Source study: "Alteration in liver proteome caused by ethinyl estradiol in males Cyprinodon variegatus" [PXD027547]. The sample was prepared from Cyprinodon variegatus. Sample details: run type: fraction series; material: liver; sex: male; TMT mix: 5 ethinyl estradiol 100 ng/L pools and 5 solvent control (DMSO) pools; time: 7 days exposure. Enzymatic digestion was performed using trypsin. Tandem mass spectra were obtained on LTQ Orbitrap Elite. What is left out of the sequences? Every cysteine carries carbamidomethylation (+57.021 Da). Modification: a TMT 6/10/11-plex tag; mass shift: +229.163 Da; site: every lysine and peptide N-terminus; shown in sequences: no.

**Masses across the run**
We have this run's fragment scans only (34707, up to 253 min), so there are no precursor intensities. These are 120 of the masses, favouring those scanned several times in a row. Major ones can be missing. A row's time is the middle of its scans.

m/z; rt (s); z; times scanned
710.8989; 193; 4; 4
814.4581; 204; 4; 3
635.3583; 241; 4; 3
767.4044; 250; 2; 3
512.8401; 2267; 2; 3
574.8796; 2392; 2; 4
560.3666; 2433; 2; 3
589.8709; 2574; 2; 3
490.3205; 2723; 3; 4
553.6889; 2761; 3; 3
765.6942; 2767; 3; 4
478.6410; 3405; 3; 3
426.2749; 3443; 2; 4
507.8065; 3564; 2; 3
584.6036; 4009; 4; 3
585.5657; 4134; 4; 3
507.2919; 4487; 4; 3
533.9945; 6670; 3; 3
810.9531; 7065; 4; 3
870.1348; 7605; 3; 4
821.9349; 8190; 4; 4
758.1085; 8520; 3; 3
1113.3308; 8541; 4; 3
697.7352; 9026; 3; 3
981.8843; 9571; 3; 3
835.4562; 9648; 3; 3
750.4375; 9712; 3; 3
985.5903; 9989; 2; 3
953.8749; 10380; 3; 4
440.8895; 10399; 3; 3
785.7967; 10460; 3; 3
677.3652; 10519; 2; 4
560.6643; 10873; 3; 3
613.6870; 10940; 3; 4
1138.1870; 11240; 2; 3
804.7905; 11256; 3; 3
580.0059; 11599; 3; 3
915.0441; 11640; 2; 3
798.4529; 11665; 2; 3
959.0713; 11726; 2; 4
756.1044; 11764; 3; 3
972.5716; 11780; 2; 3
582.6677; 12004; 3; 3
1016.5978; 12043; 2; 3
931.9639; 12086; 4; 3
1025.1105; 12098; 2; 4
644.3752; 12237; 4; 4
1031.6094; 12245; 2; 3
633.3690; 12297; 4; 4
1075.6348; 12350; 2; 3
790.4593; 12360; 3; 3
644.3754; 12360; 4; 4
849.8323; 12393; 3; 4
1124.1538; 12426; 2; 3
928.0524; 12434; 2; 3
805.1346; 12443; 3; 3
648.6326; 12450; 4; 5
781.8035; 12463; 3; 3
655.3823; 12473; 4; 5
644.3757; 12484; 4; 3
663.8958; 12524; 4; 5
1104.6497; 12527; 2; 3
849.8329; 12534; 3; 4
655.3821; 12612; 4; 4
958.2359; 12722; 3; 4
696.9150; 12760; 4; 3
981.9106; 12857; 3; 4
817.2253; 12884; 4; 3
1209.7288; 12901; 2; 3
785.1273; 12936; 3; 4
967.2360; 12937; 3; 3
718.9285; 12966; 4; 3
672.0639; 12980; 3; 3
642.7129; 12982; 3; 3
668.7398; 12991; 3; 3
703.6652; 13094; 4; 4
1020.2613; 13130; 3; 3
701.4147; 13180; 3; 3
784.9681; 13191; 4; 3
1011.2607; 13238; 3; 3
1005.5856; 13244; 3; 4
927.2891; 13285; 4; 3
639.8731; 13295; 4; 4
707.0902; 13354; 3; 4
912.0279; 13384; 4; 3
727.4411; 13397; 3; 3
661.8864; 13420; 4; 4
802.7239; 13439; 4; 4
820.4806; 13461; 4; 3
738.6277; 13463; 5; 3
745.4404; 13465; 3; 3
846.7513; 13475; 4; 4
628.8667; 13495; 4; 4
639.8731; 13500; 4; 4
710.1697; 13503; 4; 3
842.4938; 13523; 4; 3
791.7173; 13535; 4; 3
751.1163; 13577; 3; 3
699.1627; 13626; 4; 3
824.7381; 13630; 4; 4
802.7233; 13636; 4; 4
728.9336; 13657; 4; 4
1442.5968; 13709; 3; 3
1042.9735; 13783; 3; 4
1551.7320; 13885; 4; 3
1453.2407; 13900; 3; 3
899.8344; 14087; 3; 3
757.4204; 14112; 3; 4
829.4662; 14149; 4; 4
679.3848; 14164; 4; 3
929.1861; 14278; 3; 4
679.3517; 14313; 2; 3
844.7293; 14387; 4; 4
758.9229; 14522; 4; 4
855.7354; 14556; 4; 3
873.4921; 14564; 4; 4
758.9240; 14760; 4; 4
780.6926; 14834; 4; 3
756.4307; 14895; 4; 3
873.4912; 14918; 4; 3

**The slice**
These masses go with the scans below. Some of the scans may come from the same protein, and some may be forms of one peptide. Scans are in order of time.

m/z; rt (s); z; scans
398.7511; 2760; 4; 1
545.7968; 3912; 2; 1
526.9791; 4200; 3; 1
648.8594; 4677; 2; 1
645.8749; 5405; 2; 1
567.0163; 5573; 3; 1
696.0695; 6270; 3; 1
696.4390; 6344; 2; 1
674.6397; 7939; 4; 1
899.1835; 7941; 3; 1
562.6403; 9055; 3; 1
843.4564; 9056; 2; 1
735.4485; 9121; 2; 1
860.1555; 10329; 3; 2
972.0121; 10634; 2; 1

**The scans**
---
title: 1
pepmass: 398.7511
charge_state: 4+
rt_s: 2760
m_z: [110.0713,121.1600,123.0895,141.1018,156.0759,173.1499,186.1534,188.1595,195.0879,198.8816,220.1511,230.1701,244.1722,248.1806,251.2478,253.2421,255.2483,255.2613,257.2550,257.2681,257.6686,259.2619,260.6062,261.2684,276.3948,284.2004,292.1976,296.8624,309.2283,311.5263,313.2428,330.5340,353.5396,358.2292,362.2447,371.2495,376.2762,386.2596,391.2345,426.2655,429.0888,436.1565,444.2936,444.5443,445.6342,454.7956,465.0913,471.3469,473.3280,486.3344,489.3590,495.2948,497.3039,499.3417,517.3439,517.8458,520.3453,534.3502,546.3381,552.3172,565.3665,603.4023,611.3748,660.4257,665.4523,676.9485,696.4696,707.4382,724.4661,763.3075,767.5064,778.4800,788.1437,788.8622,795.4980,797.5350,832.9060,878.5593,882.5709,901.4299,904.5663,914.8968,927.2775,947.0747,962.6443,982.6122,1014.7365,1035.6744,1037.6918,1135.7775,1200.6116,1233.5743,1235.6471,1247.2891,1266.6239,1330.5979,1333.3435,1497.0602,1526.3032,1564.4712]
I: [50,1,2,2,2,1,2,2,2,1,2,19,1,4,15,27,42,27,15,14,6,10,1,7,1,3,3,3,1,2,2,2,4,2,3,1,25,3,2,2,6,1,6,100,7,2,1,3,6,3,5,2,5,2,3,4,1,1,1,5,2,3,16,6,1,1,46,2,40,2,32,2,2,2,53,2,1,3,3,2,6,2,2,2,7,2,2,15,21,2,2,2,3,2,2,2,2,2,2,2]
Top hit: RGAPLAHGNIK (99%)
Protein: Peroxisomal bifunctional enzyme (A0A3Q2CEX9)
Fragment assignments: H immonium 110.07; tag ion 230.17; b3²⁺ 257.67; b7³⁺ 311.53; b8³⁺ 330.53; y1 376.28; b2-NH3 426.27; y2-H2O 471.35; a3 486.33; y2 489.36; b8²⁺ 495.29; b3-NH3 497.30; b9²⁺ 552.32; y3 603.40; y4 660.43; a5 696.47; b5-NH3 707.44; b5 724.47; a6 767.51; b6-NH3 778.48; b6 795.50

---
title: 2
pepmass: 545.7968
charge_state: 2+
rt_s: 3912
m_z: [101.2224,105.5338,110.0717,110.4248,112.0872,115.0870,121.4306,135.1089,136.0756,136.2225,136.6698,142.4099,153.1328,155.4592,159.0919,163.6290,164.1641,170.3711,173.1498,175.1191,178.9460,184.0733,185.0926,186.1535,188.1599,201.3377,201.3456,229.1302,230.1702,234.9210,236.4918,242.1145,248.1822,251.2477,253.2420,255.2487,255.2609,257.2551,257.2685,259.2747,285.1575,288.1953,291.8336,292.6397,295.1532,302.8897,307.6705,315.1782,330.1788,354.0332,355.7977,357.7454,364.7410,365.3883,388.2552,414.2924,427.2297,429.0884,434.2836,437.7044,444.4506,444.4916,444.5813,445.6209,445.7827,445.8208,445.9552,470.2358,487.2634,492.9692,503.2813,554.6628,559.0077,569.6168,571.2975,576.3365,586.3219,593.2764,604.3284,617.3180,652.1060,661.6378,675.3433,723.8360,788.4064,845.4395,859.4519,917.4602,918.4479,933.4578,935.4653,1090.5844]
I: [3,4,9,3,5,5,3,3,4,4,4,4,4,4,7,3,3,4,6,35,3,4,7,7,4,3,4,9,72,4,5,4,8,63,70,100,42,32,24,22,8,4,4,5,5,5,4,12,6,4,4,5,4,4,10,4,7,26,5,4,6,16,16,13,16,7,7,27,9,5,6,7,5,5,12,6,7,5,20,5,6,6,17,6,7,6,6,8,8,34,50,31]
Top hit: WSTPSGAR (90%)
Protein: Peroxisomal bifunctional enzyme (A0A3Q2CEX9)
Fragment assignments: R-NH3 immonium 112.09; W immonium 159.09; y1 175.12; y2-NH3 229.13; tag ion 230.17; a1 388.26; y5-NH3 470.24; y5 487.26; b2 503.28; a3 576.34; b3-H2O 586.32; b3 604.33; y7 675.34; b5 788.41; b6 845.44; prec 1090.58

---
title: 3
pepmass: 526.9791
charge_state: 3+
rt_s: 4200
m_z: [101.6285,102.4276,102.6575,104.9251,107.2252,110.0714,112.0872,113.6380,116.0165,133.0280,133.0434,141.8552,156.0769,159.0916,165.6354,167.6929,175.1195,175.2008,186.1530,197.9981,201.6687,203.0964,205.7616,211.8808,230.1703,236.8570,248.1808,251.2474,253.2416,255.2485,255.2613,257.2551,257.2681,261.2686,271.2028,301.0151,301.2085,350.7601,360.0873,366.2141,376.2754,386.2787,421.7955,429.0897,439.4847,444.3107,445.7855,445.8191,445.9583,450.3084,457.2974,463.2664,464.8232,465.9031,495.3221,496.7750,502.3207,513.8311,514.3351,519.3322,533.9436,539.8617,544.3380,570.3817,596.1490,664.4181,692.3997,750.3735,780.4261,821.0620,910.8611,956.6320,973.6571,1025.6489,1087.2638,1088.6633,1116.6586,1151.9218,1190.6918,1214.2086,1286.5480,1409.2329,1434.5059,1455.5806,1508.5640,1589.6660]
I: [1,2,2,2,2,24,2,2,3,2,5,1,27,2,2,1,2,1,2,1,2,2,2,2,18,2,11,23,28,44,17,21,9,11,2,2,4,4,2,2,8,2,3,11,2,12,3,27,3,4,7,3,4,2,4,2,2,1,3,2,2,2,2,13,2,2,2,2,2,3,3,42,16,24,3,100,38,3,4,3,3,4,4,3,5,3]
Top hit: KLAAGGCPPIH (99%)
Protein: Peroxisomal bifunctional enzyme (A0A3Q2CEX9)
Fragment assignments: H immonium 110.07; C(cam) immonium 133.04; y1 156.08; tag ion 230.17; b2²⁺ 350.76; y3 366.21; b3²⁺ 386.28; b4²⁺ 421.80; b5²⁺ 450.31; y4 463.27; b6 956.63; a7 1088.66; b7 1116.66

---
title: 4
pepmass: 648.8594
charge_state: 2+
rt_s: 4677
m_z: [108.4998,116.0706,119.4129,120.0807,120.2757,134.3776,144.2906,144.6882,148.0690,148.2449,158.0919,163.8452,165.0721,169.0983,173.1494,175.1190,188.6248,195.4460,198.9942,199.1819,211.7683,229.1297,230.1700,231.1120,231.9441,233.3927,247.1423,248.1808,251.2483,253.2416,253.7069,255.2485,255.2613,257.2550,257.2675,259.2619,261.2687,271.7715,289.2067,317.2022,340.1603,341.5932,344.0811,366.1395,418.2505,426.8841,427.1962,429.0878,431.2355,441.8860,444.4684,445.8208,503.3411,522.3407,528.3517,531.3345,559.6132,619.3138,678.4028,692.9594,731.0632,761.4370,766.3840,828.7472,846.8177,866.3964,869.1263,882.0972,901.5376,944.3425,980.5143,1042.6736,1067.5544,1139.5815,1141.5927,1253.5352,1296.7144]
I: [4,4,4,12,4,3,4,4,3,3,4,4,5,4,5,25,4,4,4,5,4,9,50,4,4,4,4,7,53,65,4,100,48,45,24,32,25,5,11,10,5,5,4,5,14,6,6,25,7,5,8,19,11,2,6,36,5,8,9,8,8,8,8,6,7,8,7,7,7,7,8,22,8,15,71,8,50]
Top hit: STLFTSGQAR (99%)
Protein: Peroxisomal bifunctional enzyme (A0A3Q2CEX9)
Fragment assignments: F immonium 120.08; y1-NH3 158.09; y1 175.12; y2-NH3 229.13; tag ion 230.17; a1 289.21; b1 317.20; b2 418.25; y4 431.24; a3 503.34; b3 531.33; y6 619.31; b4 678.40; b5-H2O 761.44; y7 766.38; y9 980.51; prec 1296.71

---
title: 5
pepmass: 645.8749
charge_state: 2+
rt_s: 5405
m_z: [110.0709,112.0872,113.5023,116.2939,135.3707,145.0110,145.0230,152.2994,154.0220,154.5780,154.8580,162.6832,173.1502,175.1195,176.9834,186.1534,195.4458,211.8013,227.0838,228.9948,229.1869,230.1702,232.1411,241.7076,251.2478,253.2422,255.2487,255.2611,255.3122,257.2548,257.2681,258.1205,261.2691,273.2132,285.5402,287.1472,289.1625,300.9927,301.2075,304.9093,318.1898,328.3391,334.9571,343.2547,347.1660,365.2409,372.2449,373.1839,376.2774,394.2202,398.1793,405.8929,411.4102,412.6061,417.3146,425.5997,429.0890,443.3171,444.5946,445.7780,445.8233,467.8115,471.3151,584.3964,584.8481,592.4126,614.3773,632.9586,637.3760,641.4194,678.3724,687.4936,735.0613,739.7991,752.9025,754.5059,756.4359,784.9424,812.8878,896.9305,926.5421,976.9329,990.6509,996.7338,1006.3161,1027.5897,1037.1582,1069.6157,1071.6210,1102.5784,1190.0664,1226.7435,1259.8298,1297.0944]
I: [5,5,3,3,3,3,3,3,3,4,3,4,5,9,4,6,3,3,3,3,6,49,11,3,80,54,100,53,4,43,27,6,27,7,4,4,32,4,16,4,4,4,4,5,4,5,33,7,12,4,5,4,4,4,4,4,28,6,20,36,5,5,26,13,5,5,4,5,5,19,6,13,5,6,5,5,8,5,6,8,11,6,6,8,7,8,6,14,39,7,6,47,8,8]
Top hit: AAVIGLGTM(ox)GR (90%)
Protein: Peroxisomal bifunctional enzyme (A0A3Q2CEX9)
Fragment assignments: R-NH3 immonium 112.09; y1 175.12; tag ion 230.17; y2 232.14; a1 273.21; b1 301.21; b2 372.24; a3 443.32; b3 471.32; b4 584.40; b5 641.42; b6 754.51; y8-CH4SO 756.44; y10-CH4SO 926.54

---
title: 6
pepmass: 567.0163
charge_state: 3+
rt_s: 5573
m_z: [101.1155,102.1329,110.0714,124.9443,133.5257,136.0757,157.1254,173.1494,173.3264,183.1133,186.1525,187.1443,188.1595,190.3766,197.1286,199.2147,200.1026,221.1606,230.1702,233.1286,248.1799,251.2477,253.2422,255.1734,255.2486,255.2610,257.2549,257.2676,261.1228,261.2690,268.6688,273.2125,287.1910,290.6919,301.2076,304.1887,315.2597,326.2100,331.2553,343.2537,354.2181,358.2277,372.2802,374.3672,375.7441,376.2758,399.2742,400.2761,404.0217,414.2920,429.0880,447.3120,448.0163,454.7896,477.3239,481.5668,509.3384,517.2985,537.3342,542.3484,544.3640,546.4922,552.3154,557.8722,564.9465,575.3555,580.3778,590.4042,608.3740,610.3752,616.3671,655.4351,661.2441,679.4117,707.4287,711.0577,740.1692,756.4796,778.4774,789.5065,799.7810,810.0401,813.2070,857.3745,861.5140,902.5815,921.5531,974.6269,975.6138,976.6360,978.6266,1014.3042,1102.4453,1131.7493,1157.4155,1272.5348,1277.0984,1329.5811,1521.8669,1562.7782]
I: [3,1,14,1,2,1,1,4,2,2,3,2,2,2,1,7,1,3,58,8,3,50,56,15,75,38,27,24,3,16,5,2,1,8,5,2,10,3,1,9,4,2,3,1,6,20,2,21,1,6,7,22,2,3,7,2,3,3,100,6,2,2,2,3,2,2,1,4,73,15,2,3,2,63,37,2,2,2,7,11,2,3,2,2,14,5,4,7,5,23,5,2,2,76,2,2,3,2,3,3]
Top hit: AVHAAVTLPYAK (99%)
Protein: Peroxisomal bifunctional enzyme (A0A3Q2CEX9)
Fragment assignments: H immonium 110.07; Y immonium 136.08; tag ion 230.17; a1 273.21; b1 301.21; y4²⁺ 354.22; a2 372.28; y1 376.28; b2 400.28; y2 447.31; a3 509.34; b3 537.33; a4 580.38; b4 608.37; y3 610.38; b5 679.41; y4 707.43; b6 778.48; b7-H2O 861.51; y6 921.55

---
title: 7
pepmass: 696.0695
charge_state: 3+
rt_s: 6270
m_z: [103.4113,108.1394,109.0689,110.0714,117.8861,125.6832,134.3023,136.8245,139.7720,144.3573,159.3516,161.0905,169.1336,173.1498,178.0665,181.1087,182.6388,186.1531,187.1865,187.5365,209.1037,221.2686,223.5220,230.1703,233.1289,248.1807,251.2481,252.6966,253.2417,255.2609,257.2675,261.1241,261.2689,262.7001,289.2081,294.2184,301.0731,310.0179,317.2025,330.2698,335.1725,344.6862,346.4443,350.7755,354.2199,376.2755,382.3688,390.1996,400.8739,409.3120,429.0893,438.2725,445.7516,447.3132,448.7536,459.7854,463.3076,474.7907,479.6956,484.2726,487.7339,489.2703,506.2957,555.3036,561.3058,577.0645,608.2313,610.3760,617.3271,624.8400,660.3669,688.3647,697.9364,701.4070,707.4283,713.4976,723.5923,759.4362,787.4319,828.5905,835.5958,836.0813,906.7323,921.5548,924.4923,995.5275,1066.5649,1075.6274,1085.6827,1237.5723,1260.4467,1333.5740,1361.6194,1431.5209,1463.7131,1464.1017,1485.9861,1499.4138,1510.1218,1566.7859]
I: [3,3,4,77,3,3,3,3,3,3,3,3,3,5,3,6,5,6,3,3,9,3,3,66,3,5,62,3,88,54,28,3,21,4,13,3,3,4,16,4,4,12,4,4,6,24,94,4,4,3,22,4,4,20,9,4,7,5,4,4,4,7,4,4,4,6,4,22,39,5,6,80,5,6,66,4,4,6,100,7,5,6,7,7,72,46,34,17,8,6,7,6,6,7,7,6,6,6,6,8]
Against scan 6, this peptide measures about 387.16 Da heavier. Shared peaks include that scan's y1, y2, y3, y4, y4²⁺ and y6. Shifted by that mass: that scan's b1 to 688.36 (b4 here), b2 to 787.43 (b5 here), b3 to 924.49 (b6 here), b4 to 995.53 (b7 here), b5 to 1066.56 (b8 here).
Top hit: CVQAVHAAVTLPYAK (99%)
Protein: Peroxisomal bifunctional enzyme (A0A3Q2CEX9)
Fragment assignments: H immonium 110.07; internal HA-CO 181.11; internal HA 209.10; tag ion 230.17; internal PY-CO 233.13; internal PY 261.12; y4²⁺ 354.22; y1 376.28; b1 390.20; y2 447.31; b2 489.27; y3 610.38; b3 617.33; b10-H2O²⁺ 624.84; a4 660.37; b4 688.36; y4 707.43; a5 759.44; b5 787.43; y6 921.55; b6 924.49; b7 995.53; b8 1066.56

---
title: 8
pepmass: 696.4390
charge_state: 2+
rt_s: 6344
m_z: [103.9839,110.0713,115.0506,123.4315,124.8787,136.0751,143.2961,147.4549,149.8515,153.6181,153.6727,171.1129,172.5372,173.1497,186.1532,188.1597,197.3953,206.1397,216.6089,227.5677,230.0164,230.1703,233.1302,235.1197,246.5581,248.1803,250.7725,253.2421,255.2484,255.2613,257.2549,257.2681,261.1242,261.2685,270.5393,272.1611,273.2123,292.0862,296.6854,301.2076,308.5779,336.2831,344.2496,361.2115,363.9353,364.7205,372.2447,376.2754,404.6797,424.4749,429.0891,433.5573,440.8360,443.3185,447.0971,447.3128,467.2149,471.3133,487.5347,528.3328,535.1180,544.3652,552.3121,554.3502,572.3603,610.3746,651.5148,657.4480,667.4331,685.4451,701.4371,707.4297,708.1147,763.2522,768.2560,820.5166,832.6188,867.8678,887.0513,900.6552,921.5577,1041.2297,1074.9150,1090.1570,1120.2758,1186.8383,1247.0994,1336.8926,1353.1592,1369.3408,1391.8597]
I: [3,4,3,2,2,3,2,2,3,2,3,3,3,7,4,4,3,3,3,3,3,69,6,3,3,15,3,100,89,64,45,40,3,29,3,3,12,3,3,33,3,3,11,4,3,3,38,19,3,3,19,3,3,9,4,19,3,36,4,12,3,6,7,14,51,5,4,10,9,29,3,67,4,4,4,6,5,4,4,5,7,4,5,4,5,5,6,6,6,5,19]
Compared with scan 6, the neutral mass is about 307.16 Da lighter. The peaks in common include that scan's b1, y1, y2, y3, y4 and y6. Shifted by that mass: scan 6's b5 to 372.24 (b2 here), b6 to 471.31 (b3 here).
Top hit: AAVTLPYAK (99%)
Protein: Peroxisomal bifunctional enzyme (A0A3Q2CEX9)
Fragment assignments: Y immonium 136.08; tag ion 230.17; internal AVT 272.16; a1 273.21; b1 301.21; a2 344.25; b2 372.24; y1 376.28; a3 443.32; y2 447.31; b3 471.31; a4 544.37; b4-H2O 554.35; b4 572.36; y3 610.37; a5 657.45; b5-H2O 667.43; b5 685.45; y4 707.43; y5 820.52; y6 921.56; prec 1391.86

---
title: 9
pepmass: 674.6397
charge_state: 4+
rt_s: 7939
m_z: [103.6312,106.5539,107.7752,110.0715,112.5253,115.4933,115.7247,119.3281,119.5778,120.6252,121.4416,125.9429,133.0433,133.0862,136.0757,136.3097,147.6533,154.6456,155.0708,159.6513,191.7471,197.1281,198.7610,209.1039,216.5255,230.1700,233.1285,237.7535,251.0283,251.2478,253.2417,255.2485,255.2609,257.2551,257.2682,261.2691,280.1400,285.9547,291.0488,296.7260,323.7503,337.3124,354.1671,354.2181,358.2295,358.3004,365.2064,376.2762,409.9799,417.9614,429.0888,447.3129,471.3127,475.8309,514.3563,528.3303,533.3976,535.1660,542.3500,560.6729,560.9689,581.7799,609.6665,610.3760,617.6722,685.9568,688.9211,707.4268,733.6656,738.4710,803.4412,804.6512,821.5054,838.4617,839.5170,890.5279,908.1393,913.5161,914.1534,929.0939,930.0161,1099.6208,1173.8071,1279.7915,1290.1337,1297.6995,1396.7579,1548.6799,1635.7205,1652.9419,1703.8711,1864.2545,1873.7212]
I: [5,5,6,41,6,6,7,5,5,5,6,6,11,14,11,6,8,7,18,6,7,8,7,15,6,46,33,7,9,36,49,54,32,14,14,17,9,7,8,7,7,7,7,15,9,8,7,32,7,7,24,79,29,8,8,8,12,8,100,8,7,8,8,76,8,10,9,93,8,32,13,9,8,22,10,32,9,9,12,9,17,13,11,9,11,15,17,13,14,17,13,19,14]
Compared with scan 7, this peptide measures about 609.34 Da heavier. Recurring here: that scan's y1, y2, y3, y4 and y4²⁺.
Top hit: GAIAPVTCVQAVHAAVTLPYAK (99%)
Protein: Peroxisomal bifunctional enzyme (A0A3Q2CEX9)
Fragment assignments: H immonium 110.07; C(cam) immonium 133.04; Y immonium 136.08; tag ion 230.17; internal HAA 280.14; y4²⁺ 354.22; b2 358.23; y1 376.28; y2 447.31; b3 471.31; a4 514.36; b4 542.35; y3 610.38; y4 707.43; b6 738.47; b7-H2O 821.51; b15²⁺ 838.46; b7 839.52

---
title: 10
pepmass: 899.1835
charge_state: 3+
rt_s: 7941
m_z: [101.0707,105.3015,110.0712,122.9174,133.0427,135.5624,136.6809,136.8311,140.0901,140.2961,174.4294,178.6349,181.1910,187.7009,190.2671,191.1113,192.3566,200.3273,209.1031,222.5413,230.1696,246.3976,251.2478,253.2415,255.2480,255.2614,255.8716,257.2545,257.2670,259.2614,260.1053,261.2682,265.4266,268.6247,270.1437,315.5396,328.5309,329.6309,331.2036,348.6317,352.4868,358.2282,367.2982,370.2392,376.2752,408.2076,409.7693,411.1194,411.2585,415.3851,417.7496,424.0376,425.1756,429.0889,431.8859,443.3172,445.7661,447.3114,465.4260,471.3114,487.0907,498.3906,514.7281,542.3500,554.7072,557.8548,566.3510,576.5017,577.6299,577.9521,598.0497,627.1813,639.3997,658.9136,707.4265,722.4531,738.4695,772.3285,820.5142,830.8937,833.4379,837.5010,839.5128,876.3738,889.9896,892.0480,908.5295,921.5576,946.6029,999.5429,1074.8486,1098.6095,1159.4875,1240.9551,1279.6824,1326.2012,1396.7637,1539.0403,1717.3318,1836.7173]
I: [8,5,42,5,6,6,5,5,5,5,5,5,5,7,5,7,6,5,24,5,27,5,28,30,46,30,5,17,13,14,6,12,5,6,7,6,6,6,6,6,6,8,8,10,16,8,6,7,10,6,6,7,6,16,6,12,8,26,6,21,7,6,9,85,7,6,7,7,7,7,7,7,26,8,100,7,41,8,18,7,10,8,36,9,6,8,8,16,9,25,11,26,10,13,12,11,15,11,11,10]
The same neutral mass as scan 9, at another charge and at about the same time. Recurring here: that scan's b2, b3, b4, b6, b7, y1, y2 and y4.
Top hit: GAIAPVTCVQAVHAAVTLPYAK (99%)
Protein: Peroxisomal bifunctional enzyme (A0A3Q2CEX9)
Fragment assignments: Q immonium 101.07; H immonium 110.07; C(cam) immonium 133.04; internal HA 209.10; tag ion 230.17; internal CV 260.11; b2 358.23; y1 376.28; internal VTLP 411.26; a3 443.32; y2 447.31; b3 471.31; b4 542.35; b5 639.40; y4 707.43; b6 738.47; y5 820.51; b7 839.51; y6 921.56; b8 999.54; b9 1098.61; b12 1396.76

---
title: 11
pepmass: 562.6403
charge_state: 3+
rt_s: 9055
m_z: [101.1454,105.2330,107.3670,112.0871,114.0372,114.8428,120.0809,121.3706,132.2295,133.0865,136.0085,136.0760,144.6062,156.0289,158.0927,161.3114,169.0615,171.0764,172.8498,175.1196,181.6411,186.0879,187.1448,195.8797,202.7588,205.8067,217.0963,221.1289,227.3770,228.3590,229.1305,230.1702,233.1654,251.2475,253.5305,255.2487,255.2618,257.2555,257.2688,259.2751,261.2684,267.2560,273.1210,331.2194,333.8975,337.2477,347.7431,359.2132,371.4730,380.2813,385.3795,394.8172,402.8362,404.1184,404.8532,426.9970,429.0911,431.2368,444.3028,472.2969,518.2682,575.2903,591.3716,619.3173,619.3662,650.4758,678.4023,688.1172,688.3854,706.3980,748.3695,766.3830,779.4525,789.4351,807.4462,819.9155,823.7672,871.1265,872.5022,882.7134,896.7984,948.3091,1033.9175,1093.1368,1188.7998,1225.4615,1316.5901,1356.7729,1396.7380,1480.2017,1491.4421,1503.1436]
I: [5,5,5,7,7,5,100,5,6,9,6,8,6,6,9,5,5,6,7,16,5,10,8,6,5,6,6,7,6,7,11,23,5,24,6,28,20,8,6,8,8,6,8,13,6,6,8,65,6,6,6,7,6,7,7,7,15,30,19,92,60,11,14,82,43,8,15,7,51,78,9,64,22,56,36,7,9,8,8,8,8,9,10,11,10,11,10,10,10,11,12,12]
Compared with scan 4, this peptide measures about 389.19 Da heavier. Shared peaks include that scan's y1, y4, y6 and y7. Shifted by that mass: that scan's b1 to 706.40 (b4 here), b2 to 807.45 (b5 here).
Top hit: ELFSTLFTSGQAR (99%)
Protein: Peroxisomal bifunctional enzyme (A0A3Q2CEX9)
Fragment assignments: R-NH3 immonium 112.09; F immonium 120.08; y1-NH3 158.09; y1 175.12; internal GQ 186.09; y2-NH3 229.13; tag ion 230.17; internal SGQ 273.12; a1 331.22; b1 359.21; y4 431.24; a2 444.30; b2 472.30; y5 518.27; a3 591.37; y6 619.32; b3 619.37; a4 678.40; b4-H2O 688.39; b4 706.40; y7-H2O 748.37; y7 766.38; a5 779.45; b5-H2O 789.44; b5 807.45

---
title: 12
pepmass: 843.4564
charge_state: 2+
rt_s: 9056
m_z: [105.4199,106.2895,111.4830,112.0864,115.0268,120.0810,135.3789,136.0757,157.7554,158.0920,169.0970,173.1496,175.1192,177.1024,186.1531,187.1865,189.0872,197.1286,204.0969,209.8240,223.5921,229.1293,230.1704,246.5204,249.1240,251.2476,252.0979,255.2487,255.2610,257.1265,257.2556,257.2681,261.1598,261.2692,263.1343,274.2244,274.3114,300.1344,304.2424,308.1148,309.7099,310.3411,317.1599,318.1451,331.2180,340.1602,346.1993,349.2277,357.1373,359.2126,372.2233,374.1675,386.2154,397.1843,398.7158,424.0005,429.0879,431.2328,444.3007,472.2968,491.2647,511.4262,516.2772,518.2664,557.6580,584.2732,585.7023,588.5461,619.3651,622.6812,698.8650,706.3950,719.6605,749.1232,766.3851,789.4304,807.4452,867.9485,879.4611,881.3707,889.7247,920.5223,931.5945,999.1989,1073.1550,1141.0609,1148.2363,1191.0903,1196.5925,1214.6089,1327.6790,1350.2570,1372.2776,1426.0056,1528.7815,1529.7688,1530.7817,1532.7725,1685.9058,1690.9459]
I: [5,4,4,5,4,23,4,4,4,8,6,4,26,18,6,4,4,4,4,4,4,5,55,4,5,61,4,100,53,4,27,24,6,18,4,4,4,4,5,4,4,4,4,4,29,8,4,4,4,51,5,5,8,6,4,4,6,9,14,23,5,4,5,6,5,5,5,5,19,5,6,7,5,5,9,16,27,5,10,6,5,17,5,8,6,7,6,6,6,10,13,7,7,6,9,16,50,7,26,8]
The same neutral mass as scan 11, in a different charge state and at about the same time. The peaks in common include scan 11's b2, b3, b4, b5, y1, y4, y5 and y7.
Top hit: ELFSTLFTSGQAR (99%)
Protein: Peroxisomal bifunctional enzyme (A0A3Q2CEX9)
Fragment assignments: R-NH3 immonium 112.09; F immonium 120.08; y1-NH3 158.09; y1 175.12; y2-NH3 229.13; tag ion 230.17; a1 331.22; b1 359.21; internal TSGQ 374.17; y4 431.23; a2 444.30; b2 472.30; y5 518.27; b3 619.37; b4 706.40; y7 766.39; b5-H2O 789.43; b5 807.45; y8 879.46; b6 920.52; y11-H2O 1196.59; y11 1214.61; y12 1327.68; prec 1685.91

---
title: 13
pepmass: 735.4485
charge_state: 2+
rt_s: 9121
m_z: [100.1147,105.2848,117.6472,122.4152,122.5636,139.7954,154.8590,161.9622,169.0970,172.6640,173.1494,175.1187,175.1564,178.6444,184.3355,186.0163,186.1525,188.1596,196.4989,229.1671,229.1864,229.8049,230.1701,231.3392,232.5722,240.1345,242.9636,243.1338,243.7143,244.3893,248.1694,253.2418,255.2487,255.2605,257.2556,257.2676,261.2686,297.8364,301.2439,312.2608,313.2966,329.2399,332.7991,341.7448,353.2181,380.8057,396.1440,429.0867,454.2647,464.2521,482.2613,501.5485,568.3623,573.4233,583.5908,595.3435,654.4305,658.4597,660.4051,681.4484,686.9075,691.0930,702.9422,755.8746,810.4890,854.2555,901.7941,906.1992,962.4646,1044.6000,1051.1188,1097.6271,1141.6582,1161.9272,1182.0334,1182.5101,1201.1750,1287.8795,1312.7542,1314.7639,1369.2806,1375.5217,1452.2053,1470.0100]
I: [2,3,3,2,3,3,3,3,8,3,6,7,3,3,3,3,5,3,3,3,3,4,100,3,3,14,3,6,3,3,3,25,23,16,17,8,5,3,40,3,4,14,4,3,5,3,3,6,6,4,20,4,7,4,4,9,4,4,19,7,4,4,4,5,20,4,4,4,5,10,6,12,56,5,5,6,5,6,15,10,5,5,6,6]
Top hit: VPAALELITTGR (99%)
Protein: Peroxisomal bifunctional enzyme (A0A3Q2CEX9)
Fragment assignments: y1 175.12; tag ion 230.17; internal PAA 240.13; a1 301.24; b1 329.24; internal PAAL 353.22; internal PAALE 482.26; b4 568.36; internal PAALEL 595.34; y6 660.41; b5 681.45; b6 810.49; y10 1044.60; y11 1141.66

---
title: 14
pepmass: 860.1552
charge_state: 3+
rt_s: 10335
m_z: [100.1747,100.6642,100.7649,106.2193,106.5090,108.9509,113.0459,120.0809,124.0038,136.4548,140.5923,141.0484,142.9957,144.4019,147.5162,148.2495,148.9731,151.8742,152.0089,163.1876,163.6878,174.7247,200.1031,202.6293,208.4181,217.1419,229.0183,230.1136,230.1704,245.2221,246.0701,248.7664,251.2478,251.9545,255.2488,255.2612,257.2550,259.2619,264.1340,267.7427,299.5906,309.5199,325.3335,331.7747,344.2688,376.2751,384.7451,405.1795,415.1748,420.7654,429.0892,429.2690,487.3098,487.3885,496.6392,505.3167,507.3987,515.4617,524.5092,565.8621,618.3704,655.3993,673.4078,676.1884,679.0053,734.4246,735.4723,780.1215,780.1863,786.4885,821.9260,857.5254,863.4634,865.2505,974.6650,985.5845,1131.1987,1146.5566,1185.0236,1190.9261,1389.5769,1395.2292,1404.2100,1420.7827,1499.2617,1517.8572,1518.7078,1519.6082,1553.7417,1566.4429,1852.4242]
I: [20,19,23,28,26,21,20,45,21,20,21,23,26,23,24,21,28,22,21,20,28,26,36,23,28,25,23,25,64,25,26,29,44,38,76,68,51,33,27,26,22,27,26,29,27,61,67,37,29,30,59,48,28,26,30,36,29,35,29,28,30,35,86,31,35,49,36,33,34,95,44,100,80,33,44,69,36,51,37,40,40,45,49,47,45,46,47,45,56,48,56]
Top hit: GISVSLAQAGFSVVAVETQEK (90%)
Protein: Peroxisomal bifunctional enzyme (A0A3Q2CEX9)
Fragment assignments: F immonium 120.08; tag ion 230.17; y1 376.28; b3 487.31; y2 505.32; b5-H2O 655.40; b5 673.41; y4 734.42; b6 786.49; b7 857.53; y5 863.46; b8 985.58

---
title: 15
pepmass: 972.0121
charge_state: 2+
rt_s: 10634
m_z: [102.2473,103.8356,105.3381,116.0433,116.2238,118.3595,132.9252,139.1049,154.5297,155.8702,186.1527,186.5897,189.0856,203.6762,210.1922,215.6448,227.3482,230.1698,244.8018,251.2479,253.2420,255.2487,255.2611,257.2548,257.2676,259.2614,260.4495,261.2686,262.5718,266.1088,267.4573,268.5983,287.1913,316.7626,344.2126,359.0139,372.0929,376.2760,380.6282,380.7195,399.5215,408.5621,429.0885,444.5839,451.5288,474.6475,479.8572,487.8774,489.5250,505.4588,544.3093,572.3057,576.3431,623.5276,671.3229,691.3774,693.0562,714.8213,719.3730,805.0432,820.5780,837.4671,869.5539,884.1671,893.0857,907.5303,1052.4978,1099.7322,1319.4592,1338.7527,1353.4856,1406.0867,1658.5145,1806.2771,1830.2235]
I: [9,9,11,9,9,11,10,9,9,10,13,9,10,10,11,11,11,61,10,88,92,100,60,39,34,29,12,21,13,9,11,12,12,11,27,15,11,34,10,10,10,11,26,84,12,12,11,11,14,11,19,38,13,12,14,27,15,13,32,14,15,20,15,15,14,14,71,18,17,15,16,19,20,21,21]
Top hit: GGPMFFADMVGLDK (90%)
Protein: Peroxisomal bifunctional enzyme (A0A3Q2CEX9)
Fragment assignments: tag ion 230.17; b1 287.19; b2 344.21; y1 376.28; a4 544.31; b4 572.31; a5 691.38; b5 719.37; b8 1052.50

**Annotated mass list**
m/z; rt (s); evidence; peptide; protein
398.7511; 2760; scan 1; RGAPLAHGNIK; Peroxisomal bifunctional enzyme (A0A3Q2CEX9)
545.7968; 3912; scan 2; WSTPSGAR; Peroxisomal bifunctional enzyme (A0A3Q2CEX9)
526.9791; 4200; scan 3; KLAAGGCPPIH; Peroxisomal bifunctional enzyme (A0A3Q2CEX9)
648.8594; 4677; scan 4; STLFTSGQAR; Peroxisomal bifunctional enzyme (A0A3Q2CEX9)
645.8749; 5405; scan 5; AAVIGLGTM(ox)GR; Peroxisomal bifunctional enzyme (A0A3Q2CEX9)
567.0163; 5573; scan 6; AVHAAVTLPYAK; Peroxisomal bifunctional enzyme (A0A3Q2CEX9)
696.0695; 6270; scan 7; CVQAVHAAVTLPYAK; Peroxisomal bifunctional enzyme (A0A3Q2CEX9)
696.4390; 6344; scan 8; AAVTLPYAK; Peroxisomal bifunctional enzyme (A0A3Q2CEX9)
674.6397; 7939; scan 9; GAIAPVTCVQAVHAAVTLPYAK; Peroxisomal bifunctional enzyme (A0A3Q2CEX9)
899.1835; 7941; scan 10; GAIAPVTCVQAVHAAVTLPYAK; Peroxisomal bifunctional enzyme (A0A3Q2CEX9)
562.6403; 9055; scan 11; ELFSTLFTSGQAR; Peroxisomal bifunctional enzyme (A0A3Q2CEX9)
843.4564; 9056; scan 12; ELFSTLFTSGQAR; Peroxisomal bifunctional enzyme (A0A3Q2CEX9)
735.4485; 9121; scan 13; VPAALELITTGR; Peroxisomal bifunctional enzyme (A0A3Q2CEX9)
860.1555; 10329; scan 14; GISVSLAQAGFSVVAVETQEK; Peroxisomal bifunctional enzyme (A0A3Q2CEX9)
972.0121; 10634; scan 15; GGPMFFADMVGLDK; Peroxisomal bifunctional enzyme (A0A3Q2CEX9)

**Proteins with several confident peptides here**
- Scans 1, 2, 3, 4, 5, 6, 7, 8, 9, 10, 11, 12, 13, 14 and 15: 13 peptides of Peroxisomal bifunctional enzyme (A0A3Q2CEX9). These scans cover residues 159-170, 240-261, 268-280, 295-302, 314-345, 365-375, 671-684 and 710-720 of its 733 residues.